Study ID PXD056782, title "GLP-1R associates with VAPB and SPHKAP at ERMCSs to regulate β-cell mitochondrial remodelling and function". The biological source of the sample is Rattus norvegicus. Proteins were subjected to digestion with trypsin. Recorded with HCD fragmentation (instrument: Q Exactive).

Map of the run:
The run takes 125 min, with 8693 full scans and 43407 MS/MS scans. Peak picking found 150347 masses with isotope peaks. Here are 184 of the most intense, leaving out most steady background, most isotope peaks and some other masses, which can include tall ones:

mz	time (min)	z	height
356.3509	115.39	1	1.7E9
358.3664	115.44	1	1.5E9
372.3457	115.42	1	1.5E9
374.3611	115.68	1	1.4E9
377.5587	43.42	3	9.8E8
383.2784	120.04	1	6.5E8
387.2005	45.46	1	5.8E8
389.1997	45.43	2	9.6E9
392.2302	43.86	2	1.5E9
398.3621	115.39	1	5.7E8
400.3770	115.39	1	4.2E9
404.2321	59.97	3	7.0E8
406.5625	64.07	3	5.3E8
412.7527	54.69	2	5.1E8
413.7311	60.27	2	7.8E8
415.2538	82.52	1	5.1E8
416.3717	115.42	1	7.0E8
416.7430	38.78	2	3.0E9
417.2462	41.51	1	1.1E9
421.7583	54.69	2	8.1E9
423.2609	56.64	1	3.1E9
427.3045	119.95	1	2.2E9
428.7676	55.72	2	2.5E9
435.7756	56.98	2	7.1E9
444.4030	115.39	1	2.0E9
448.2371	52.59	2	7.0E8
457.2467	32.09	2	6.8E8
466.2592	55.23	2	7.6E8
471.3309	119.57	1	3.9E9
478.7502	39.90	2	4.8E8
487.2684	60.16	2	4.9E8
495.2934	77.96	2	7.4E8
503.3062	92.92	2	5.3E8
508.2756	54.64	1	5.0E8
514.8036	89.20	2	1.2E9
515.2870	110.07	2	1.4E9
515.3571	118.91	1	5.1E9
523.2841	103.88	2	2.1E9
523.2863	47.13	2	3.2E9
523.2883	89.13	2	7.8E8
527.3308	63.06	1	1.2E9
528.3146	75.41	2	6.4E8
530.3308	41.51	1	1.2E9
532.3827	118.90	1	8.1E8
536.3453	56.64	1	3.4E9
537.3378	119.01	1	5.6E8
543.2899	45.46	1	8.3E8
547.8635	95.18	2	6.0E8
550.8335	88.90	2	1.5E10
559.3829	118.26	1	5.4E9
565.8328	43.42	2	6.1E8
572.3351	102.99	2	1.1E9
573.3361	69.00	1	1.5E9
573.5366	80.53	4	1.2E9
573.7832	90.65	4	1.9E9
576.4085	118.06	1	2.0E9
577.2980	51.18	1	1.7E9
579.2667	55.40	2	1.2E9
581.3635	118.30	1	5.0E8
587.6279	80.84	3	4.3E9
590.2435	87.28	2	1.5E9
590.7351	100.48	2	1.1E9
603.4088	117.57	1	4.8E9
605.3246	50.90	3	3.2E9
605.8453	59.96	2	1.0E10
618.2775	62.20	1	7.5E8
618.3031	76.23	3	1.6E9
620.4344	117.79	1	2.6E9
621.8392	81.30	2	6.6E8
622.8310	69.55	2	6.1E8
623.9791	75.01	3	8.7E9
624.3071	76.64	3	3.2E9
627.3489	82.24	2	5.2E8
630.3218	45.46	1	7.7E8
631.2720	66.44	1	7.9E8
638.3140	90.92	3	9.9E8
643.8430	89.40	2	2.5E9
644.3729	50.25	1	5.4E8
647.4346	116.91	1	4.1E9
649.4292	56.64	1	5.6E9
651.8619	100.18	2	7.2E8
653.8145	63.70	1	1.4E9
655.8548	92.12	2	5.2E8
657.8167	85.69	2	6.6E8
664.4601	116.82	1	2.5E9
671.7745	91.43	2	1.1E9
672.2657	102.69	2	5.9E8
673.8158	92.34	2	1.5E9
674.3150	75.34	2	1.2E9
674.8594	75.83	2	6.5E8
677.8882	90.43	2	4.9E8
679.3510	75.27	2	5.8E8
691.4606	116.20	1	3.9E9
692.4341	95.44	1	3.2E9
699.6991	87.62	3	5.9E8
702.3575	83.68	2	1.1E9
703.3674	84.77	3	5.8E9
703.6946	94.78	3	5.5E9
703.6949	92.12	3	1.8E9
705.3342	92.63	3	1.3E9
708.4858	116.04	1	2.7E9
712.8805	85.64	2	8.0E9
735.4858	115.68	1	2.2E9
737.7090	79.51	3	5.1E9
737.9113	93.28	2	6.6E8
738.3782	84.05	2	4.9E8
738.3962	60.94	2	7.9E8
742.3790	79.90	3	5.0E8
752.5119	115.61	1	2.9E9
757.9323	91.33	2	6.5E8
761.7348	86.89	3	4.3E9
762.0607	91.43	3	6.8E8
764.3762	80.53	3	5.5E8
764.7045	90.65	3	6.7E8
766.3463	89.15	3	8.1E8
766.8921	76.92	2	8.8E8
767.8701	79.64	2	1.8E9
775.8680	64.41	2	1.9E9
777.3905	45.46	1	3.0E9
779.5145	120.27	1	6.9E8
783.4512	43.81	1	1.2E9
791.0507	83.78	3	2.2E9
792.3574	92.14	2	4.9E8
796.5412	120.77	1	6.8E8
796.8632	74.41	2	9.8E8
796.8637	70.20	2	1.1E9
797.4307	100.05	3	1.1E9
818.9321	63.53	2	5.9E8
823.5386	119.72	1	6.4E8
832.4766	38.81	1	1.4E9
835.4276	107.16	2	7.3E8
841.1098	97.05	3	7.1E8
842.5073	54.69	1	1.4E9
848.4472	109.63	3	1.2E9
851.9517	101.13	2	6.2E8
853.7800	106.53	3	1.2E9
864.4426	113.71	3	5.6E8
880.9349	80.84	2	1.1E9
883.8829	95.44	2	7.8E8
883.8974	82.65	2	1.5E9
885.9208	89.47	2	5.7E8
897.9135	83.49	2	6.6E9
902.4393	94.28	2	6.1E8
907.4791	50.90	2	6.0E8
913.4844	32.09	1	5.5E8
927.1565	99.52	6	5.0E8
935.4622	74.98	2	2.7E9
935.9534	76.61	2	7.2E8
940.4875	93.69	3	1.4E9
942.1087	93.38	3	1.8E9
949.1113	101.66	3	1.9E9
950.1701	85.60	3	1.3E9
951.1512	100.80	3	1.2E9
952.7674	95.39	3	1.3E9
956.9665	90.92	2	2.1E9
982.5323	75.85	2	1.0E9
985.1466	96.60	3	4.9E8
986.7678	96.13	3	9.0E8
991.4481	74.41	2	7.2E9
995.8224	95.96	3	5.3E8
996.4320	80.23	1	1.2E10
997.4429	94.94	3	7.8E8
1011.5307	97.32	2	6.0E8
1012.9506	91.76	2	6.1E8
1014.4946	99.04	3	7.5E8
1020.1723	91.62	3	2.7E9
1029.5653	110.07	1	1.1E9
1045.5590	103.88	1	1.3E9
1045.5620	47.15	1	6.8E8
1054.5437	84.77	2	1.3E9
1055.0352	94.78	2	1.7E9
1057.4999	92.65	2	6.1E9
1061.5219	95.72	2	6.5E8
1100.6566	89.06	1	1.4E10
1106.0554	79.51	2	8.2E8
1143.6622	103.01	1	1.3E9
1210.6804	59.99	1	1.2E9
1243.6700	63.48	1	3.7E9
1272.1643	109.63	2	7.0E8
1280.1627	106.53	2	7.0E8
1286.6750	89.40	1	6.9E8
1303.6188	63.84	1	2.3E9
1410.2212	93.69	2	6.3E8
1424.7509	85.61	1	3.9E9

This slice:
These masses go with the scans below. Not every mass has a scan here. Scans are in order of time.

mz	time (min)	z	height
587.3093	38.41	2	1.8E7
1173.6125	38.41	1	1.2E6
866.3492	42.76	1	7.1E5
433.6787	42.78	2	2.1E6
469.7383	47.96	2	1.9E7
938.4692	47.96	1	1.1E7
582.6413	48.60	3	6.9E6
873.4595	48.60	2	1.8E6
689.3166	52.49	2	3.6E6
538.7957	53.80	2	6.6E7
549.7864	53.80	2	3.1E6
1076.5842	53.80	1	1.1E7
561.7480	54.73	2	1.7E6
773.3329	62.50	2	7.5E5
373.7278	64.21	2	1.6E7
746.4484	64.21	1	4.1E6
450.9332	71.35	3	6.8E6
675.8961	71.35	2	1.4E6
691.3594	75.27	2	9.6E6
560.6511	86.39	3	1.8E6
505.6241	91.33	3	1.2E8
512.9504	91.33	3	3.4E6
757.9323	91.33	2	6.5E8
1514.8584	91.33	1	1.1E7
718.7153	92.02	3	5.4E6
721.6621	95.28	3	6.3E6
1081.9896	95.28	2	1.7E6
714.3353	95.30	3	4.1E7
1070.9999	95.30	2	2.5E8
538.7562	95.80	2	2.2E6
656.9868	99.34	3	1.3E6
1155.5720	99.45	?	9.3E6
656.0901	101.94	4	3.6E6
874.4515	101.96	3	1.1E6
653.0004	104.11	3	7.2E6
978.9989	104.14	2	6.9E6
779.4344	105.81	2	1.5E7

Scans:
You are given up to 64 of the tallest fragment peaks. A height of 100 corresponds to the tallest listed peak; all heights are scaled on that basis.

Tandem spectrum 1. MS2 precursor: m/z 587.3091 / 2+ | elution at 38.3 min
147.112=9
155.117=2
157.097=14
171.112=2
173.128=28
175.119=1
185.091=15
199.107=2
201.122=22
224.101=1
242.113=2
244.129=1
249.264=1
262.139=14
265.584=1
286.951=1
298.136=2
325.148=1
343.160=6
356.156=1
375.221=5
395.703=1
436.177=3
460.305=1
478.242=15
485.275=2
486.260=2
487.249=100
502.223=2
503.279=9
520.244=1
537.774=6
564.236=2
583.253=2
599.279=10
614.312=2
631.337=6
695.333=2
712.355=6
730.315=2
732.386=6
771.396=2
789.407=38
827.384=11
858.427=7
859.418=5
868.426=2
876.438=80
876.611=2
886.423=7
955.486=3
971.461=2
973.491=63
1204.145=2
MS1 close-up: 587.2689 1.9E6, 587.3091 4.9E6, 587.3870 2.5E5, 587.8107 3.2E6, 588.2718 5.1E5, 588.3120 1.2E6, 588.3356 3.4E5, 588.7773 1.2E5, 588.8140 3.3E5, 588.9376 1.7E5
Call: VTPSGTQQIDK [near certain, 99%]
Peaks accounted for: 147.11 y(1), 157.10 internal PS-CO, 171.11 internal TP-CO, 173.13 a(2), 185.09 internal PS, 199.11 internal TP, 201.12 b(2), 224.10 internal PSG-H2O, 242.11 internal PSG, 244.13 y(2)-H2O, 262.14 y(2), 343.16 internal TPSG, 375.22 y(3), 478.24 y(9)-H2O^2, 487.25 y(9)^2, 503.28 y(4), 537.77 y(10)^2, 599.28 internal PSGTQQ, 614.31 y(5)-NH3, 631.34 y(5), 732.39 y(6), 771.40 y(7)-H2O, 789.41 y(7), 858.43 y(8)-H2O, 859.42 y(8)-NH3, 876.44 y(8), 955.49 y(9)-H2O, 973.49 y(9)

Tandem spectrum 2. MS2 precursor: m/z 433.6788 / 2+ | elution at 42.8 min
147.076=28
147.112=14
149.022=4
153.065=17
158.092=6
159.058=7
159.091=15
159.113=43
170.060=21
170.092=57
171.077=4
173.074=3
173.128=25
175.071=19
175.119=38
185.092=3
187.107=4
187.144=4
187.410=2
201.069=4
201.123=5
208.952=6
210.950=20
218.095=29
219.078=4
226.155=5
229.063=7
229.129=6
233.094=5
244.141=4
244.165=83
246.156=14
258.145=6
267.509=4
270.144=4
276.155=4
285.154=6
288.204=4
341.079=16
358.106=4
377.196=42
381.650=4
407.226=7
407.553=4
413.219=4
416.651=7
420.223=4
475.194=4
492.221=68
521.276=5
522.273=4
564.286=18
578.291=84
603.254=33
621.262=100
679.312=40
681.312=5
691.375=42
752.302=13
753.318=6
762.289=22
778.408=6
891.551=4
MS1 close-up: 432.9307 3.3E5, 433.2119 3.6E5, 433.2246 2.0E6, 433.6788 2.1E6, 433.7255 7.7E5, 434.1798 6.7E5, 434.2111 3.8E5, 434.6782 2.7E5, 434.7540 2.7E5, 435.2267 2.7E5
Call: NMEDMAR [near certain, 99%]
Peaks accounted for: 158.09 y(1)-NH3, 175.12 y(1), 218.10 a(2), 229.06 b(2)-NH3, 229.13 y(2)-NH3, 246.16 y(2), 358.11 b(3)-NH3, 377.20 y(3), 475.19 y(4)-NH3, 492.22 y(4), 603.25 y(5)-H2O, 621.26 y(5), 752.30 y(6)

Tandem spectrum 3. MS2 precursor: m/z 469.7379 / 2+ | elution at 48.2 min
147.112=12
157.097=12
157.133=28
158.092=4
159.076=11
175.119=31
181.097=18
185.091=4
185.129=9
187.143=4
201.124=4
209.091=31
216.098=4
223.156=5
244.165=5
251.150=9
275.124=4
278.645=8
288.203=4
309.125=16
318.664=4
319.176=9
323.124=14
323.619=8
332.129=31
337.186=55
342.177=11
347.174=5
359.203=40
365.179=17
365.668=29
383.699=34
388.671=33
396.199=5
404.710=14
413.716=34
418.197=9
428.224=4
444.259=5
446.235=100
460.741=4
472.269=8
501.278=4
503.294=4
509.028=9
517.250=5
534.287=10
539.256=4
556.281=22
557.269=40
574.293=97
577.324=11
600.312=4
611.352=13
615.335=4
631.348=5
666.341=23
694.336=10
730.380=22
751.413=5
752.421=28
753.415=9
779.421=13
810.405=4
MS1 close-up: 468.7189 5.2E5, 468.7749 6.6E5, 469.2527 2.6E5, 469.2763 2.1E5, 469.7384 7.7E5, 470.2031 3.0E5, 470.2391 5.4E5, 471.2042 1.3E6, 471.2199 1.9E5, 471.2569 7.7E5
Call: (pyro)-QPGVQSPSR [near certain, 99%]
Peaks accounted for: 157.10 internal GV, 158.09 y(1)-NH3, 175.12 y(1), 181.10 a(2), 185.09 internal SP, 209.09 b(2), 216.10 internal QS, 278.65 y(5)-H2O^2, 337.19 y(6)^2, 342.18 y(3)-NH3, 347.17 b(4)-H2O, 359.20 y(3), 365.18 b(4), 428.22 y(4)-H2O, 446.24 y(4), 556.28 y(5)-H2O, 557.27 y(5)-NH3, 574.29 y(5), 730.38 y(7), 810.41 y(8)-NH3

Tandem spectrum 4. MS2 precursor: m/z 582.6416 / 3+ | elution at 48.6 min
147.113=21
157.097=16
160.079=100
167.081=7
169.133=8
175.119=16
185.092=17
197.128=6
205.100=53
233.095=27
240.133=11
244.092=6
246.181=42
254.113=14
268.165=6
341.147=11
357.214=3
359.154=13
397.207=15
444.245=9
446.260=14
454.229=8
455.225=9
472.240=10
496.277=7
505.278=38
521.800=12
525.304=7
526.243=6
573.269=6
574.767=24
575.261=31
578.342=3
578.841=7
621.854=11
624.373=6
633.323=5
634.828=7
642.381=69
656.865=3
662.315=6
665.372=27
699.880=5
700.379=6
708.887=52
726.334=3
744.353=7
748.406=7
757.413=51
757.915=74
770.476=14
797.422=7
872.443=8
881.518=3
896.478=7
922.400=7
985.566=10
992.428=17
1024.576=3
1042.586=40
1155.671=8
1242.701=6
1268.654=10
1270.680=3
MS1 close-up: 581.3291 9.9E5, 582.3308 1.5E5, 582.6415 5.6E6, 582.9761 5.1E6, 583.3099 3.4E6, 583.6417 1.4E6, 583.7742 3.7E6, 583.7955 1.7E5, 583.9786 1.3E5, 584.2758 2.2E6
Call: MTPSSSLGSQKPVAEVK [near certain, 99%]
Peaks accounted for: 147.11 y(1), 157.10 internal PS-CO, 167.08 internal PS-H2O, 169.13 internal PV-CO, 185.09 internal PS, 197.13 internal PV, 205.10 a(2), 233.10 b(2), 246.18 y(2), 268.17 internal PVA, 357.21 y(3)-H2O, 359.15 internal PSSS, 397.21 internal PVAE, 446.26 y(4), 472.24 internal PSSSL, 496.28 internal PVAEV, 505.28 y(15)^3, 521.80 y(10)^2, 578.34 y(11)^2, 621.85 y(12)^2, 624.37 y(6)-H2O, 642.38 y(6), 665.37 y(13)^2, 699.88 y(14)-H2O^2, 700.38 y(14)-NH3^2, 708.89 y(14)^2, 748.41 y(15)-H2O^2, 757.41 y(15)^2, 757.92 y(15)^2 M+1, 770.48 y(7), 985.57 y(9), 1024.58 y(10)-H2O, 1042.59 y(10), 1155.67 y(11), 1242.70 y(12)

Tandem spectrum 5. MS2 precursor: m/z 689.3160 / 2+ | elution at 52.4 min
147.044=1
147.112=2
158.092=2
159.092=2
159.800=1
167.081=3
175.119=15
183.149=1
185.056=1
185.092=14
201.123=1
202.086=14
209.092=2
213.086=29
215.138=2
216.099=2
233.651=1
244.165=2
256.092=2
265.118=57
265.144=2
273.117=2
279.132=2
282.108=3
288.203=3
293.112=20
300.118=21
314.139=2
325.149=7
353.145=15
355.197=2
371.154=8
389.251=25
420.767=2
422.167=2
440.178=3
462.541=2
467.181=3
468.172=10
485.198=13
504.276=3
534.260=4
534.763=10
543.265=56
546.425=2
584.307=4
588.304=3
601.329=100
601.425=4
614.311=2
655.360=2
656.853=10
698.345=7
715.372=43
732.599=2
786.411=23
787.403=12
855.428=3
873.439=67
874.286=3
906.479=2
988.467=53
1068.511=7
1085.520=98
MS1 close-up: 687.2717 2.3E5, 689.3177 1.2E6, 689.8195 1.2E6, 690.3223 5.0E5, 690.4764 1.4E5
Call: YEPDSANPDTLR [near certain, 99%]
Peaks accounted for: 158.09 y(1)-NH3, 175.12 y(1), 185.09 internal PD-CO, 213.09 internal PD, 215.14 internal TL, 265.12 a(2), 273.12 internal SAN, 282.11 internal PDS-H2O, 288.20 y(2), 293.11 b(2), 300.12 internal PDS, 371.15 internal PDSA, 389.25 y(3), 485.20 internal PDSAN, 504.28 y(4), 534.26 y(10)-H2O^2, 543.27 y(10)^2, 584.31 y(5)-NH3, 601.33 y(5), 698.35 y(6)-NH3, 715.37 y(6), 786.41 y(7), 855.43 y(8)-H2O, 873.44 y(8), 988.47 y(9), 1085.52 y(10)

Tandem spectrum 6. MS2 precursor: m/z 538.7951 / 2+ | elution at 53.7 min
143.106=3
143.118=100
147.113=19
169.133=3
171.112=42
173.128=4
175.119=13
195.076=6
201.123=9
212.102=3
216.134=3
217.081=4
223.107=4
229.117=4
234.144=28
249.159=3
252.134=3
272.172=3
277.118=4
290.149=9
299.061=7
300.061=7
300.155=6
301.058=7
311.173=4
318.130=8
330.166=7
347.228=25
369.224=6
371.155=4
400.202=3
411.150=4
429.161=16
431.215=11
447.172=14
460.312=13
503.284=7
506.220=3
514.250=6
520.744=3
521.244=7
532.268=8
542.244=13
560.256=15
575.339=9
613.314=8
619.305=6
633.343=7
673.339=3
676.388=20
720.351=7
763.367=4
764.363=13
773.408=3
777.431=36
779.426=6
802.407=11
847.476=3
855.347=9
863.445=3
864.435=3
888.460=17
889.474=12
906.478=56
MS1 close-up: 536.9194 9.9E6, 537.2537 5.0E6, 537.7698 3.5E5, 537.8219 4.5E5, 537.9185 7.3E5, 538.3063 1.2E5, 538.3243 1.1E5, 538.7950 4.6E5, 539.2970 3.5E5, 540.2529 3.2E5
Call: AVETTDIISK [near certain, 99%]
Peaks accounted for: 143.12 a(2), 147.11 y(1), 171.11 b(2), 173.13 internal IS-CO, 201.12 internal IS, 216.13 y(2)-H2O, 217.08 internal TD, 229.12 internal VE, 234.14 y(2), 300.16 b(3), 318.13 internal TTD, 330.17 internal VET, 347.23 y(3), 431.22 internal VETT, 447.17 internal ETTD, 460.31 y(4), 575.34 y(5), 676.39 y(6), 777.43 y(7), 888.46 y(8)-H2O, 906.48 y(8)

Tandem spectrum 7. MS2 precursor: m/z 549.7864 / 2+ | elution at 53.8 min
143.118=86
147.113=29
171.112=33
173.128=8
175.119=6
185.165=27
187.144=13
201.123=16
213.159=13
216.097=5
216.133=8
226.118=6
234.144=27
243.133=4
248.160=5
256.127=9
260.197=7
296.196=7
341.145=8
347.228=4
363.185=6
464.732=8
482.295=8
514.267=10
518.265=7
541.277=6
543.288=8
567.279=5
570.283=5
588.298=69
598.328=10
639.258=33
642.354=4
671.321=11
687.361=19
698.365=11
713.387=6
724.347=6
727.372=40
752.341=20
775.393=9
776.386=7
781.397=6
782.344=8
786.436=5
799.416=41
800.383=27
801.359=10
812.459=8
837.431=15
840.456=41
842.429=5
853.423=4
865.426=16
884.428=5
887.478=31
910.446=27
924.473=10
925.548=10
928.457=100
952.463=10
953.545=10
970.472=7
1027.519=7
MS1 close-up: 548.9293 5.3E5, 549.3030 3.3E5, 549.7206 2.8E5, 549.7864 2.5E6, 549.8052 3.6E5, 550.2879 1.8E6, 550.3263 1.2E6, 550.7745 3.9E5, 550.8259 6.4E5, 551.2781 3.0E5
Relative to scan 6, this peptide measures about 21.98 Da heavier. The peaks in common include that scan's b(2), y(1), y(2) and y(3). Moved by the same mass: scan 6's y(6) to 698.37, y(7) to 799.42, y(8) to 928.46.
Call: AVETTDIISK with a sodium ion in place of a proton (+21.982 Da) (unlocalised) [very likely, 90%]
Peaks accounted for: 143.12 a(2), 147.11 y(1), 171.11 b(2), 173.13 internal IS-CO, 201.12 internal IS, 216.13 y(2)-H2O, 234.14 y(2), 347.23 y(3), 464.73 y(8)^2, 514.27 y(9)^2, 541.28 parent-NH3^2, 639.26 b(6), 698.37 y(6), 724.35 a(7), 752.34 b(7), 799.42 y(7), 837.43 a(8), 865.43 b(8), 910.45 y(8)-H2O, 928.46 y(8), 952.46 b(9), 1027.52 y(9)

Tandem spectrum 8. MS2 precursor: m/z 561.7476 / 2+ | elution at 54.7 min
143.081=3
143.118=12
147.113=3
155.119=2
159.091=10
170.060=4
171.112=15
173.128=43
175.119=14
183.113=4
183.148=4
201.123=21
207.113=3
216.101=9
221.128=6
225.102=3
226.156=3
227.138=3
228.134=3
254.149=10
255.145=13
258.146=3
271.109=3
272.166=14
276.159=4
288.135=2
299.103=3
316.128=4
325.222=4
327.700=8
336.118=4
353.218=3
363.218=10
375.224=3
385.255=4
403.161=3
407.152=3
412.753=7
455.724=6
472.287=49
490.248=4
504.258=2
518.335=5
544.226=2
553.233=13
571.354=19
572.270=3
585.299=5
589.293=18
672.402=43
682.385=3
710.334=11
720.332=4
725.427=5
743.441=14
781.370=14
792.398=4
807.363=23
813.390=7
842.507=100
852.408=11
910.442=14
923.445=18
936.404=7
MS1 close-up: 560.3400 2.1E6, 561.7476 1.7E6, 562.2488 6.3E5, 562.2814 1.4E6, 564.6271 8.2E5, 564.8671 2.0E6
Call: WESMPTTDR [near certain, 99%]
Peaks accounted for: 159.09 W immonium, 175.12 y(1), 288.14 a(2), 316.13 b(2), 403.16 b(3), 553.23 parent-NH3^2, 572.27 y(5)-NH3, 589.29 y(5), 720.33 y(6), 807.36 y(7), 936.40 y(8)
Apparently also in the isolation window: SLAAAGYDVEK, 2+, precursor 562.29. Ions: 147.11 y(1), 201.12 b(2), 375.22 y(3), 490.25 y(4), 710.33 y(6), 781.37 y(7), 852.41 y(8), 923.45 y(9)

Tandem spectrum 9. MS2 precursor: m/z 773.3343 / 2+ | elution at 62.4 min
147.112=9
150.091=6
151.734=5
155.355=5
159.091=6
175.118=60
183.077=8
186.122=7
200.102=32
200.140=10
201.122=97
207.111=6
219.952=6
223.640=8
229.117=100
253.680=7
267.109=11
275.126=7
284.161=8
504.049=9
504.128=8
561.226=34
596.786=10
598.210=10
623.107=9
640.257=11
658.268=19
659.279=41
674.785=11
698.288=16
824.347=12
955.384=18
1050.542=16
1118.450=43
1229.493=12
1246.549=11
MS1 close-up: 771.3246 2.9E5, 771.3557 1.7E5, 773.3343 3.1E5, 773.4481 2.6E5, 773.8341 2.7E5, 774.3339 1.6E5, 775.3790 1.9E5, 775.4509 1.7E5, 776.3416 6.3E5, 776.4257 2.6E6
Call: no peptide assigned

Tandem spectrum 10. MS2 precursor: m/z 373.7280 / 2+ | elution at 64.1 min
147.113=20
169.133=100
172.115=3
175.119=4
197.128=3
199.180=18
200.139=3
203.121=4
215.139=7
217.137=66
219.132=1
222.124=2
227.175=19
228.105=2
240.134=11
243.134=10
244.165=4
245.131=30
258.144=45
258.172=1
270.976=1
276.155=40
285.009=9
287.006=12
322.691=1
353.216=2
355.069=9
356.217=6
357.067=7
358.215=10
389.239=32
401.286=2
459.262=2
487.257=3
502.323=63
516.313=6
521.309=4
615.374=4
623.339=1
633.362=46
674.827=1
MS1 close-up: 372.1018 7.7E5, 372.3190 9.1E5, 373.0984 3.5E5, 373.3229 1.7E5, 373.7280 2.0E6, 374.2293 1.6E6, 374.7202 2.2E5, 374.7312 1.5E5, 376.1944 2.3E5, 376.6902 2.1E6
Call: LMLLGSI [very likely, 95%]
Peaks accounted for: 199.18 internal LL-CO, 217.14 a(2), 219.13 y(2), 227.18 internal LL, 245.13 b(2), 258.14 y(3)-H2O, 276.16 y(3), 358.22 b(3), 389.24 y(4), 502.32 y(5), 633.36 y(6)

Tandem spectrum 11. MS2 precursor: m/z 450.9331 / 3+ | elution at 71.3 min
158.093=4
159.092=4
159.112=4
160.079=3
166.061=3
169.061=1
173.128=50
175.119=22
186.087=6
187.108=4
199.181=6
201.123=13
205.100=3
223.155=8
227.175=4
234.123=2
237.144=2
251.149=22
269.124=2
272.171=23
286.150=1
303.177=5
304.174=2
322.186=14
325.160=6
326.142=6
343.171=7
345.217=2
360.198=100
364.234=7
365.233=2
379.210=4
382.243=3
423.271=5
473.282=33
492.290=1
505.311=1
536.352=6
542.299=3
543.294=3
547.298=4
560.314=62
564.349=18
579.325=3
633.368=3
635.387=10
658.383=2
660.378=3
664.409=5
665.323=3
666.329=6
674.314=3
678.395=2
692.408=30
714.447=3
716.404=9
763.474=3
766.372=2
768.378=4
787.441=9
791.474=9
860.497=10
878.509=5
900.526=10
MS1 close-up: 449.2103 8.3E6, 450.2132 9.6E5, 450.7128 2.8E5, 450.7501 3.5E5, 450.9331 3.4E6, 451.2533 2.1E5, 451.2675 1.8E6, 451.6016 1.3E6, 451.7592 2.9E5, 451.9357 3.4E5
Call: SLIHLAGVSLGQR [near certain, 99%]
Peaks accounted for: 158.09 y(1)-NH3, 159.11 internal VS-CO, 173.13 a(2), 175.12 y(1), 186.09 internal GQ, 187.11 internal VS, 199.18 internal LI-CO, 201.12 b(2), 223.16 internal IH-CO, 227.18 internal LI, 237.14 y(4)^2, 251.15 internal IH, 286.15 y(2)-NH3, 303.18 y(2), 322.19 internal HLA, 343.17 y(3)-NH3, 360.20 y(3), 364.23 internal LIH, 379.21 internal HLAG, 473.28 y(4), 536.35 a(5), 542.30 y(5)-H2O, 560.31 y(5), 564.35 b(5), 635.39 b(6), 664.41 a(7), 692.41 b(7), 716.40 y(7), 787.44 y(8), 791.47 b(8), 860.50 b(9)-H2O, 878.51 b(9), 900.53 y(9)

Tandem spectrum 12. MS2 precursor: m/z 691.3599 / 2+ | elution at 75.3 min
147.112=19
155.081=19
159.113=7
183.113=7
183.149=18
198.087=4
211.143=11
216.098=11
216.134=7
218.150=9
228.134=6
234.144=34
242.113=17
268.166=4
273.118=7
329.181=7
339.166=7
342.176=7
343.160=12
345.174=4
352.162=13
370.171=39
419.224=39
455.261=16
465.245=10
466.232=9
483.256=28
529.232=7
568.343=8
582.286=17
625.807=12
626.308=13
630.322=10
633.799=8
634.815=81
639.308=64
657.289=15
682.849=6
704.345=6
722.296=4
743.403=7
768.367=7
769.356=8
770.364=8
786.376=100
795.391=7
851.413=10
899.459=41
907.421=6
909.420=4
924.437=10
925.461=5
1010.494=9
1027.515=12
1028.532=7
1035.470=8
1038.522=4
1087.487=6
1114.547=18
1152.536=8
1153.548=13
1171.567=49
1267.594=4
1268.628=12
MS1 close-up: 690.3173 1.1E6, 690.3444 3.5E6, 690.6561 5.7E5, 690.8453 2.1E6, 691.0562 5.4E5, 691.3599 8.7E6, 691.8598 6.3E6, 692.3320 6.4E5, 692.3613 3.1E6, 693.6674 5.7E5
Call: LPGSQIFGYGQSK [near certain, 99%]
Peaks accounted for: 147.11 y(1), 155.08 internal PG, 183.15 a(2), 198.09 internal SQ-H2O, 211.14 b(2), 216.10 internal SQ, 216.13 y(2)-H2O, 234.14 y(2), 242.11 internal PGS, 268.17 b(3), 273.12 internal GSQ, 329.18 internal SQI, 345.17 y(3)-NH3, 370.17 internal PGSQ, 419.22 y(4), 455.26 a(5), 465.25 b(5)-H2O, 466.23 b(5)-NH3, 483.26 b(5), 582.29 y(5), 625.81 y(12)-H2O^2, 626.31 y(12)-H2O^2 M+1, 630.32 internal PGSQIF, 634.82 y(12)^2, 639.31 y(6), 682.85 parent-NH3^2, 743.40 b(7), 768.37 y(7)-H2O, 769.36 y(7)-NH3, 786.38 y(7), 899.46 y(8), 1010.49 y(9)-NH3, 1027.52 y(9), 1114.55 y(10), 1171.57 y(11), 1268.63 y(12)

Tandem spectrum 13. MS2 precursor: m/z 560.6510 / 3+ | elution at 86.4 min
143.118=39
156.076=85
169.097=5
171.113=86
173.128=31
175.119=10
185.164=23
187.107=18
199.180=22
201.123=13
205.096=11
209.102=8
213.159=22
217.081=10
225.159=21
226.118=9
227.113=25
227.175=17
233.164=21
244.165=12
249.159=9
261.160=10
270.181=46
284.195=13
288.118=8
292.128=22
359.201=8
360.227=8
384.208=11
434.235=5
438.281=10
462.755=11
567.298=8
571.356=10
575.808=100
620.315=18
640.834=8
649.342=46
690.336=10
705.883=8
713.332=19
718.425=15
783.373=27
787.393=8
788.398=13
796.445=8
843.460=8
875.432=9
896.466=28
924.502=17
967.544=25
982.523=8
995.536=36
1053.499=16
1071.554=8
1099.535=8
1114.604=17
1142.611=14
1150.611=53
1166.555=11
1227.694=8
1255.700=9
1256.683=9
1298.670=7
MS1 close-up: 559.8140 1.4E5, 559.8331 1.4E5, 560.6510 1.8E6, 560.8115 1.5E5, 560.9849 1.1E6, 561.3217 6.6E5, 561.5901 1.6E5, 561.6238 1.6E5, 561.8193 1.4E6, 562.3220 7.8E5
Call: VAVLFPALRPGGFQAH [near certain, 99%]
Peaks accounted for: 143.12 a(2), 156.08 y(1), 169.10 internal PA, 171.11 b(2), 185.16 internal VL-CO, 205.10 internal GF, 209.10 y(2)-H2O, 213.16 internal VL, 227.11 y(2), 233.16 internal LF-CO, 261.16 internal LF, 270.18 b(3), 284.20 internal AVL, 360.23 internal VLF, 438.28 internal PALR, 567.30 y(11)-NH3^2, 575.81 y(11)^2, 640.83 y(12)-NH3^2, 649.34 y(12)^2, 705.88 y(13)^2, 713.33 y(7), 982.52 y(9), 1150.61 y(11)

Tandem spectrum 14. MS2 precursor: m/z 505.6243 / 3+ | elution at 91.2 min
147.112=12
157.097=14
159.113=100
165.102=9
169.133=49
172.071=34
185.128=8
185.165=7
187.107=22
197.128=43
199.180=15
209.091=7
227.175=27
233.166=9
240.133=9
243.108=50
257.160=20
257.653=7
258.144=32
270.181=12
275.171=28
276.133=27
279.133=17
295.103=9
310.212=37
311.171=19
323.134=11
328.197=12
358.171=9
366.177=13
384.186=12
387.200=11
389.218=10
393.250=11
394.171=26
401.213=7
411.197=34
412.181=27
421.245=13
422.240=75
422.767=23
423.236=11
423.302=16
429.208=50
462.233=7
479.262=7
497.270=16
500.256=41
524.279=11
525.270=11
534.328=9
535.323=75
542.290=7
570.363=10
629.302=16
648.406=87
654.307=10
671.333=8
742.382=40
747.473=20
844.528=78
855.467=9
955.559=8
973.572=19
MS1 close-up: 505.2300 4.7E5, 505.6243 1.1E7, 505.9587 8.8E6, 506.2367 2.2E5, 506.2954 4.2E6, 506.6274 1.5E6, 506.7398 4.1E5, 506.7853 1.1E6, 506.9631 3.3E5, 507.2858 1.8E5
Call: SVGNAIEPVILFQK [near certain, 99%]
Peaks accounted for: 147.11 y(1), 157.10 internal VG, 159.11 a(2), 169.13 internal PV-CO, 172.07 internal GN, 185.13 internal AI, 187.11 b(2), 197.13 internal PV, 199.18 internal IL-CO, 227.18 internal IL, 243.11 internal GNA, 257.16 y(2)-H2O, 258.14 y(2)-NH3, 275.17 y(2), 276.13 internal FQ, 310.21 internal PVI, 358.17 b(4), 389.22 internal LFQ, 401.21 a(5), 411.20 b(5)-H2O, 412.18 b(5)-NH3, 422.24 y(3), 422.77 y(7)^2, 429.21 b(5), 524.28 b(6)-H2O, 525.27 b(6)-NH3, 535.32 y(4), 542.29 b(6), 570.36 internal PVILF, 648.41 y(5), 654.31 b(7)-NH3, 671.33 b(7), 747.47 y(6), 844.53 y(7), 955.56 y(8)-H2O, 973.57 y(8)

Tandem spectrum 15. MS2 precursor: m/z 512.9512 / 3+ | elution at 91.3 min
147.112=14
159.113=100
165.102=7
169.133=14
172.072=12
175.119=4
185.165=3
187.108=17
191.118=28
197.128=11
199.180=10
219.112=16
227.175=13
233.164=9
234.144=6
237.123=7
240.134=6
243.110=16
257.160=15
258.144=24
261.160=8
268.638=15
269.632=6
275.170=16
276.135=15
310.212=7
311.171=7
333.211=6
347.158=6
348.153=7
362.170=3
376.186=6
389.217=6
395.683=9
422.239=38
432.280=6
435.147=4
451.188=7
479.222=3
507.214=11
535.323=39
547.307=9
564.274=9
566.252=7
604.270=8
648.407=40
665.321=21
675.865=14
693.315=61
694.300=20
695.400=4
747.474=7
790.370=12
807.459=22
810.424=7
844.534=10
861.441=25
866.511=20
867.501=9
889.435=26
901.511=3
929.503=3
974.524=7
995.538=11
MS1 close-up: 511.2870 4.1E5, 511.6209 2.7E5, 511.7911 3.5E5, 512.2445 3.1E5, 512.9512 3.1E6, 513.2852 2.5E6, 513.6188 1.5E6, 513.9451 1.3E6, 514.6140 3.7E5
Call: no reliable match

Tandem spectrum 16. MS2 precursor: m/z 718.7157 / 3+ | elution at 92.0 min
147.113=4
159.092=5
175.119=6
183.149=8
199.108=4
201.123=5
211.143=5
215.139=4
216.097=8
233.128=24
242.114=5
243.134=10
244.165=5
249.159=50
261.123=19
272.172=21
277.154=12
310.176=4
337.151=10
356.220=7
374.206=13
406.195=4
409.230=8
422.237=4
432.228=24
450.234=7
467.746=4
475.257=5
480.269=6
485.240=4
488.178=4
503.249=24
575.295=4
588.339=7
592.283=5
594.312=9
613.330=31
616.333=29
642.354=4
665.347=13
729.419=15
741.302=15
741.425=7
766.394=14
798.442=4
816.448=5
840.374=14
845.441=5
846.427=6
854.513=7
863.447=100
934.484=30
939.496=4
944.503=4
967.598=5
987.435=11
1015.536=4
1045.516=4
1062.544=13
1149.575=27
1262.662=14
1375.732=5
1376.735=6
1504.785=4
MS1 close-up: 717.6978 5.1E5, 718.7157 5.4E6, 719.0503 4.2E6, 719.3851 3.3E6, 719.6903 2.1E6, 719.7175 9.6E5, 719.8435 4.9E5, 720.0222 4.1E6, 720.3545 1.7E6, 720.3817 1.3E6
Call: YLPYLELLSQAPTANAHPR [near certain, 99%]
Peaks accounted for: 175.12 y(1), 183.15 internal LP-CO, 199.11 internal PT, 201.12 internal LS, 211.14 internal LP, 215.14 internal LE-CO, 216.10 internal SQ, 233.13 internal PY-CO, 243.13 internal LE, 249.16 a(2), 261.12 internal PY, 272.17 y(2), 277.15 b(2), 356.22 internal LEL, 374.21 b(3), 406.20 internal YLE, 409.23 y(3), 432.23 y(8)^2, 467.75 y(9)^2, 480.27 y(4), 503.25 internal PYLE, 575.30 y(11)^2, 592.28 internal PTANAH, 594.31 y(5), 616.33 internal PYLEL, 665.35 y(6), 729.42 internal PYLELL, 766.39 y(7), 845.44 y(8)-H2O, 846.43 y(8)-NH3, 863.45 y(8), 934.48 y(9), 939.50 y(17)^2, 1045.52 y(10)-NH3, 1062.54 y(10), 1149.58 y(11), 1262.66 y(12), 1375.73 y(13), 1376.74 y(13) M+1, 1504.79 y(14)

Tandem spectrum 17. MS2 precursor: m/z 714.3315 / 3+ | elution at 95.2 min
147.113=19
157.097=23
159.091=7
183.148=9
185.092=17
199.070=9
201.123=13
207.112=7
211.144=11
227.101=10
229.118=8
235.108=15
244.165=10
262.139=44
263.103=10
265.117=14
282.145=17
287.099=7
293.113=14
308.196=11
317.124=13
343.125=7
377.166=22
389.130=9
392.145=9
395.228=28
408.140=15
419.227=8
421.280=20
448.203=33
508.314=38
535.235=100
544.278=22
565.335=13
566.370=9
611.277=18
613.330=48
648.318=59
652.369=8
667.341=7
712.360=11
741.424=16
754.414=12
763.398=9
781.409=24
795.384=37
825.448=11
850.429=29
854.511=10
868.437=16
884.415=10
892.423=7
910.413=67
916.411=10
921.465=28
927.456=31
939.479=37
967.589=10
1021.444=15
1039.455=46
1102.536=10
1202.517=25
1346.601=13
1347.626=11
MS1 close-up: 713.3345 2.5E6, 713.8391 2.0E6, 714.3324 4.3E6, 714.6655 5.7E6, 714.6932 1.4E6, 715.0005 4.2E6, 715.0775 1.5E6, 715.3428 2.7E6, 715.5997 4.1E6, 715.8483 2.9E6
Call: SPPLIGSESAYEDFLSADDK [very likely, 85%]; something unlisted [long shot, 15%]
Peaks accounted for: 147.11 y(1), 157.10 a(2), 183.15 internal PL-CO, 185.09 b(2), 201.12 internal LS, 207.11 internal AY-CO, 211.14 internal PL, 235.11 internal AY, 262.14 y(2), 263.10 internal DF, 265.12 internal YE-CO, 282.15 b(3), 293.11 internal YE, 308.20 internal PPL, 377.17 y(3), 389.13 internal SADD, 392.15 internal EDF, 395.23 b(4), 408.14 internal YED, 419.23 internal FLSA, 421.28 internal PPLI, 448.20 y(4), 508.31 b(5), 535.24 y(5), 565.34 b(6), 648.32 y(6), 652.37 b(7), 763.40 b(8)-H2O, 781.41 b(8), 795.38 y(7), 850.43 b(9)-H2O, 868.44 b(9), 910.41 y(8), 921.47 b(10)-H2O, 939.48 b(10), 1021.44 y(9)-H2O, 1039.46 y(9), 1102.54 b(11), 1202.52 y(10), 1346.60 b(13)

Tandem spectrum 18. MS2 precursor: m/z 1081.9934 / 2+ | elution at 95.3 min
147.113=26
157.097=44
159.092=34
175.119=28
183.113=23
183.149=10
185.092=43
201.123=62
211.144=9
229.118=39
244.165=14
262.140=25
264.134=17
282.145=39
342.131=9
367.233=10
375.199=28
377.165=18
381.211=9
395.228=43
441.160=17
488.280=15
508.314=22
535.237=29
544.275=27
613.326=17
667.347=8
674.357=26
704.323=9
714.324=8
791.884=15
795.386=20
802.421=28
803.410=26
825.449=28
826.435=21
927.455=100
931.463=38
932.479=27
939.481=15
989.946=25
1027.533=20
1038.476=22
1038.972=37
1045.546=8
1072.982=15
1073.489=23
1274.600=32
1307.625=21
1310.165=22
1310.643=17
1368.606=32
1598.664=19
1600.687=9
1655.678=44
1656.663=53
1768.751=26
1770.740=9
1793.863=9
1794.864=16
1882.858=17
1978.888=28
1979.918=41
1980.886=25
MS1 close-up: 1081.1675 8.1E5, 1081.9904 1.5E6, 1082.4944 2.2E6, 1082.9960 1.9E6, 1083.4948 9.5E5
Relative to scan 17, this peptide measures about 22.00 Da heavier. Recurring here: scan 17's b(4), b(5), b(10), y(1), y(2), y(3), y(5) and y(7). Shifted by that mass: scan 17's b(13) to 1368.61.
Call: SPPLIGSESAYEDFLSADDK plus a sodium ion in place of a proton (+21.982 Da), site not determined [very likely, 90%]
Peaks accounted for: 147.11 y(1), 157.10 a(2), 185.09 b(2), 262.14 y(2), 264.13 b(3)-H2O, 282.15 b(3), 367.23 a(4), 377.17 y(3), 395.23 b(4), 508.31 b(5), 535.24 y(5), 795.39 y(7), 939.48 b(10), 989.95 y(18)^2, 1038.48 y(19)^2, 1038.97 y(19)^2 M+1, 1072.98 parent-H2O^2, 1073.49 parent-NH3^2, 1368.61 b(13), 1598.66 y(14), 1655.68 y(15), 1768.75 y(16), 1978.89 y(18)

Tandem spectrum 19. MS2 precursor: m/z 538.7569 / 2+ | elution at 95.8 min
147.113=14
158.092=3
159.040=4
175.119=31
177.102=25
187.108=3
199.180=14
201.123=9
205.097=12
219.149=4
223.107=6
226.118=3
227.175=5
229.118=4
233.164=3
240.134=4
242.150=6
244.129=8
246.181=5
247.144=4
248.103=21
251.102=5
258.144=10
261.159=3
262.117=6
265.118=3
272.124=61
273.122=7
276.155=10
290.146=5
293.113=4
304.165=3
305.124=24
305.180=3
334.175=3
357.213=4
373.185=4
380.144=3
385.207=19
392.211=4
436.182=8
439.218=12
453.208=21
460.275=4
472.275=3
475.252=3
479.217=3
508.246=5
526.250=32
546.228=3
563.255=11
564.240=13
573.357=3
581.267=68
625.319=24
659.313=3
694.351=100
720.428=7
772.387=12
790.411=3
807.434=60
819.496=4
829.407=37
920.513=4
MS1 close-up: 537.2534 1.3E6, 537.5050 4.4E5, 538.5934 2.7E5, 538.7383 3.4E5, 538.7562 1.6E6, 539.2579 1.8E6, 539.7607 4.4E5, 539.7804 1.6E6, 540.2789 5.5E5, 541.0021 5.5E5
Call: (carb)-GFGFVSYEK [very likely, 85%]; something unlisted [long shot, 15%]
Peaks accounted for: 147.11 y(1), 248.10 b(2), 258.14 y(2)-H2O, 276.16 y(2), 304.17 internal GFV, 305.12 b(3), 334.18 internal FVS, 380.14 internal SYE, 439.22 y(3), 479.22 internal VSYE, 526.25 y(4), 625.32 y(5), 772.39 y(6), 829.41 y(7)

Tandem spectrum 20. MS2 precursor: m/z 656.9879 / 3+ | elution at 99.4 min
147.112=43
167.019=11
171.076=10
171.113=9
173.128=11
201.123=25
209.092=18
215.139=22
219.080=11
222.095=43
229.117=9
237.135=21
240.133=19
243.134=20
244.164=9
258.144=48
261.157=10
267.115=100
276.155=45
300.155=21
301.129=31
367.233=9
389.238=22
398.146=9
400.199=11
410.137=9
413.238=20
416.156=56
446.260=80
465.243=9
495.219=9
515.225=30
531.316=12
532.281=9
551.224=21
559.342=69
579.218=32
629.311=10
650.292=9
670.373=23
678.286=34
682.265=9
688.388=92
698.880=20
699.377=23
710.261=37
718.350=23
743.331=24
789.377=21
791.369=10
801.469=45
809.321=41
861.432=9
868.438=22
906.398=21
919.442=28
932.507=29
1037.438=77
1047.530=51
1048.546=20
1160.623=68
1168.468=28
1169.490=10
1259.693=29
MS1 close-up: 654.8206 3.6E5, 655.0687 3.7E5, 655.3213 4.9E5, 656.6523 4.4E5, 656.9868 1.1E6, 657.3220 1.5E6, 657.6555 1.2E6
Call: MYDYHVLDMIELGIEK [near certain, 99%]
Peaks accounted for: 147.11 y(1), 171.11 internal LG, 201.12 internal LD-CO, 215.14 internal IE-CO, 229.12 internal LD, 237.14 internal HV, 243.13 internal IE, 258.14 y(2)-H2O, 267.12 a(2), 276.16 y(2), 300.16 internal ELG, 301.13 internal YH, 389.24 y(3), 400.20 internal YHV, 410.14 b(3), 413.24 internal IELG, 416.16 internal DYH, 446.26 y(4), 465.24 internal HVLD, 515.23 internal DYHV, 559.34 y(5), 579.22 internal YDYH, 670.37 y(6)-H2O, 682.27 a(5), 688.39 y(6), 698.88 y(12)^2, 699.38 y(12)^2 M+1, 710.26 b(5), 801.47 y(7), 809.32 b(6), 919.44 y(15)^2, 932.51 y(8), 1037.44 b(8), 1047.53 y(9), 1160.62 y(10), 1168.47 b(9), 1259.69 y(11)

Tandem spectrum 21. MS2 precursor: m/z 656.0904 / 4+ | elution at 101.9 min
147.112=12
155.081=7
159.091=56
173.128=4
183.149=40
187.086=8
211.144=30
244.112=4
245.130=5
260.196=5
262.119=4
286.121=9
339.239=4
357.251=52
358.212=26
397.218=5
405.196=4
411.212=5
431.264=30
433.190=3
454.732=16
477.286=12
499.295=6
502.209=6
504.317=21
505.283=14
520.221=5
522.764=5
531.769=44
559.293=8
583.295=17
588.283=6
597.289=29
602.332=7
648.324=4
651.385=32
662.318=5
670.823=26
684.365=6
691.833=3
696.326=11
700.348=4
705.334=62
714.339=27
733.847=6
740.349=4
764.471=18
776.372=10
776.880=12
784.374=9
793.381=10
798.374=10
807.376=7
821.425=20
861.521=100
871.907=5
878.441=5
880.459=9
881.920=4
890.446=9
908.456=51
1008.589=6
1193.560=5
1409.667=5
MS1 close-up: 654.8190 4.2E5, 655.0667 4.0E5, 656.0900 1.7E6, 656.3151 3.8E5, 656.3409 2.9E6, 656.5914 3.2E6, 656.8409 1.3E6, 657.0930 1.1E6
Call: SIRPETHSPGMFSWFPIFFPIK [near certain, 99%]
Peaks accounted for: 147.11 y(1), 155.08 internal PG, 159.09 W immonium, 173.13 a(2), 183.15 internal PI-CO, 211.14 internal PI, 245.13 internal FP, 260.20 y(2), 286.12 internal PGM, 339.24 y(3)-H2O, 357.25 y(3), 358.21 internal FPI, 411.21 b(7)^2, 431.26 y(7)^2, 433.19 internal PGMF, 454.73 b(8)^2, 504.32 y(4), 505.28 internal FPIF, 520.22 internal PGMFS, 522.76 b(10)-H2O^2, 531.77 b(10)^2, 588.28 b(11)-H2O^2, 597.29 b(11)^2, 602.33 internal PIFFP, 651.39 y(5), 670.82 b(12)^2, 684.37 b(6), 705.33 b(13)-H2O^2, 714.34 b(13)^2, 764.47 y(6), 798.37 b(14)-H2O^2, 807.38 b(14)^2, 821.43 b(7), 861.52 y(7), 871.91 b(15)-H2O^2, 880.46 a(8), 890.45 b(8)-H2O, 908.46 b(8), 1008.59 y(8), 1193.56 b(11), 1409.67 b(13)-H2O

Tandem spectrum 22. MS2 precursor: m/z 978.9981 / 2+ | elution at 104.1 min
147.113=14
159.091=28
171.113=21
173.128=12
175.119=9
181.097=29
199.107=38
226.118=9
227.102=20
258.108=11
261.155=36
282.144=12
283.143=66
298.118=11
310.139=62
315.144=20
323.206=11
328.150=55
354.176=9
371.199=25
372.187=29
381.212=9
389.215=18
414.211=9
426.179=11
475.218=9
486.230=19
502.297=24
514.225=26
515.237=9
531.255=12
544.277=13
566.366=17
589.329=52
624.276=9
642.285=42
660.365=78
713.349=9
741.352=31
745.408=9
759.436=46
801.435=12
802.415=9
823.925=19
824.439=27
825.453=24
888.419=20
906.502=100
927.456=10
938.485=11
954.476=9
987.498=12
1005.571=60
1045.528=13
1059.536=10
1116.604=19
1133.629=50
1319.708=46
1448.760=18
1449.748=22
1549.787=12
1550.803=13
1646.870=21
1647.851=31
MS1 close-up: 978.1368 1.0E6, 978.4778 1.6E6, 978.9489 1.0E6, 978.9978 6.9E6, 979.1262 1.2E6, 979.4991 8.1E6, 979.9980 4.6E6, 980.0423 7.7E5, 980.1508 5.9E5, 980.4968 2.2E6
Call: FYPTEWQVFVASLQNK [near certain, 99%]
Peaks accounted for: 147.11 y(1), 159.09 W immonium, 171.11 internal VA, 181.10 internal PT-H2O, 199.11 internal PT, 261.16 y(2), 283.14 a(2), 310.14 internal PTE-H2O, 315.14 internal WQ, 328.15 internal PTE, 372.19 y(3)-NH3, 389.22 y(3), 414.21 internal WQV, 502.30 y(4), 514.23 internal PTEW, 589.33 y(5), 642.29 internal PTEWQ, 660.37 y(6), 741.35 internal PTEWQV, 759.44 y(7), 823.93 y(14)^2, 906.50 y(8), 1005.57 y(9), 1116.60 y(10)-NH3, 1133.63 y(10), 1319.71 y(11), 1448.76 y(12), 1549.79 y(13), 1550.80 y(13) M+1

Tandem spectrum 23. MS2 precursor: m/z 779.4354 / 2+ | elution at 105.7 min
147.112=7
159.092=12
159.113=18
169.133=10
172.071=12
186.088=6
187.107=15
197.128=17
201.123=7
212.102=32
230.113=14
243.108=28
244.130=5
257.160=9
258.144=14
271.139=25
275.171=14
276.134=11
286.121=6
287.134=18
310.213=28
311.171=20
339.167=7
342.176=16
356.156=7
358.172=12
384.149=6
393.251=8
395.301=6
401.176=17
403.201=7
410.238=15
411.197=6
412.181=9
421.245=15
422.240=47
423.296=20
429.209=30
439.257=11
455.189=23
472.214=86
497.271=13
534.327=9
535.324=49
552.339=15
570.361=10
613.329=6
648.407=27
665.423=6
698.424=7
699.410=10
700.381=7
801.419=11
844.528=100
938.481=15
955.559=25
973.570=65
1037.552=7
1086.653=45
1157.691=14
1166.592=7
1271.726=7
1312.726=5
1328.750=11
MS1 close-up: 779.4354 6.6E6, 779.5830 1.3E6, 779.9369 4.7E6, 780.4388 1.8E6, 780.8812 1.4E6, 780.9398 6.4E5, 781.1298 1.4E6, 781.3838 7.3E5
Compared with scan 14, this peptide measures about 43.01 Da heavier. Shared peaks include that scan's y(1), y(2), y(3), y(4), y(5), y(7) and y(8). Shifted by that mass: that scan's b(2) to 230.11, b(4) to 401.18, b(5) to 472.21.
Call: (carb)-SVGNAIEPVILFQK [very likely, 85%]; something unlisted [long shot, 15%]
Peaks accounted for: 147.11 y(1), 169.13 internal PV-CO, 172.07 internal GN, 186.09 internal NA, 197.13 internal PV, 212.10 b(2)-H2O, 230.11 b(2), 243.11 internal GNA, 257.16 y(2)-H2O, 258.14 y(2)-NH3, 271.14 internal VGN, 275.17 y(2), 276.13 internal FQ, 287.13 b(3), 310.21 internal PVI, 342.18 internal VGNA, 384.15 b(4)-NH3, 401.18 b(4), 422.24 y(3), 423.30 internal PVIL, 439.26 internal IEPV, 455.19 b(5)-NH3, 472.21 b(5), 535.32 y(4), 570.36 internal PVILF, 648.41 y(5), 698.42 internal PVILFQ, 844.53 y(7), 955.56 y(8)-H2O, 973.57 y(8), 1086.65 y(9), 1157.69 y(10), 1271.73 y(11), 1328.75 y(12)

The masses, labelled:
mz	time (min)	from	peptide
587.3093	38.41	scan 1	VTPSGTQQIDK
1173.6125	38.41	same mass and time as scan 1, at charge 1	VTPSGTQQIDK
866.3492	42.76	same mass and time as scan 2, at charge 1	NMEDMAR
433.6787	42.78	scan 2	NMEDMAR
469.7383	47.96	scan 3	(pyro)-QPGVQSPSR
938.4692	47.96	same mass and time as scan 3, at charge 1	(pyro)-QPGVQSPSR
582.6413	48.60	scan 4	MTPSSSLGSQKPVAEVK
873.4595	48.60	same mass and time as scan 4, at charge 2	MTPSSSLGSQKPVAEVK
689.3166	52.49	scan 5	YEPDSANPDTLR
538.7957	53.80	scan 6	AVETTDIISK
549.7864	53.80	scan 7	AVETTDIISK + a sodium ion in place of a proton (+21.982 Da) (site open)
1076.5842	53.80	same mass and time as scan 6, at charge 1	AVETTDIISK
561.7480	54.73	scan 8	WESMPTTDR
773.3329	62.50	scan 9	unassigned
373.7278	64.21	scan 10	LMLLGSI
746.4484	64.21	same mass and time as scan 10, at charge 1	LMLLGSI
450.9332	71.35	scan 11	SLIHLAGVSLGQR
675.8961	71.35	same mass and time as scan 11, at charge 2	SLIHLAGVSLGQR
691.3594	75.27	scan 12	LPGSQIFGYGQSK
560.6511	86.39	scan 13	VAVLFPALRPGGFQAH
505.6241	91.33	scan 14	SVGNAIEPVILFQK
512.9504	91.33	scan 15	unassigned
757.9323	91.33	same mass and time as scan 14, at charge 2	SVGNAIEPVILFQK
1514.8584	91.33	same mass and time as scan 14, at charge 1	SVGNAIEPVILFQK
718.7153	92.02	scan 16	YLPYLELLSQAPTANAHPR
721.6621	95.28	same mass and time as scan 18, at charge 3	SPPLIGSESAYEDFLSADDK, carrying a sodium ion in place of a proton (+21.982 Da) at an undetermined site
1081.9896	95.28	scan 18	SPPLIGSESAYEDFLSADDK plus a sodium ion in place of a proton (+21.982 Da), site not determined
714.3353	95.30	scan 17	SPPLIGSESAYEDFLSADDK
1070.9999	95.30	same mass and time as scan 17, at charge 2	SPPLIGSESAYEDFLSADDK
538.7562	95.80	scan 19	(carb)-GFGFVSYEK
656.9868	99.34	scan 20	MYDYHVLDMIELGIEK
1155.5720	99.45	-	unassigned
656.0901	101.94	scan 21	SIRPETHSPGMFSWFPIFFPIK
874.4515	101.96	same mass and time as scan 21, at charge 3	SIRPETHSPGMFSWFPIFFPIK
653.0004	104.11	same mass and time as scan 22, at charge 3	FYPTEWQVFVASLQNK
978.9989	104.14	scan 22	FYPTEWQVFVASLQNK
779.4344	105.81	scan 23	(carb)-SVGNAIEPVILFQK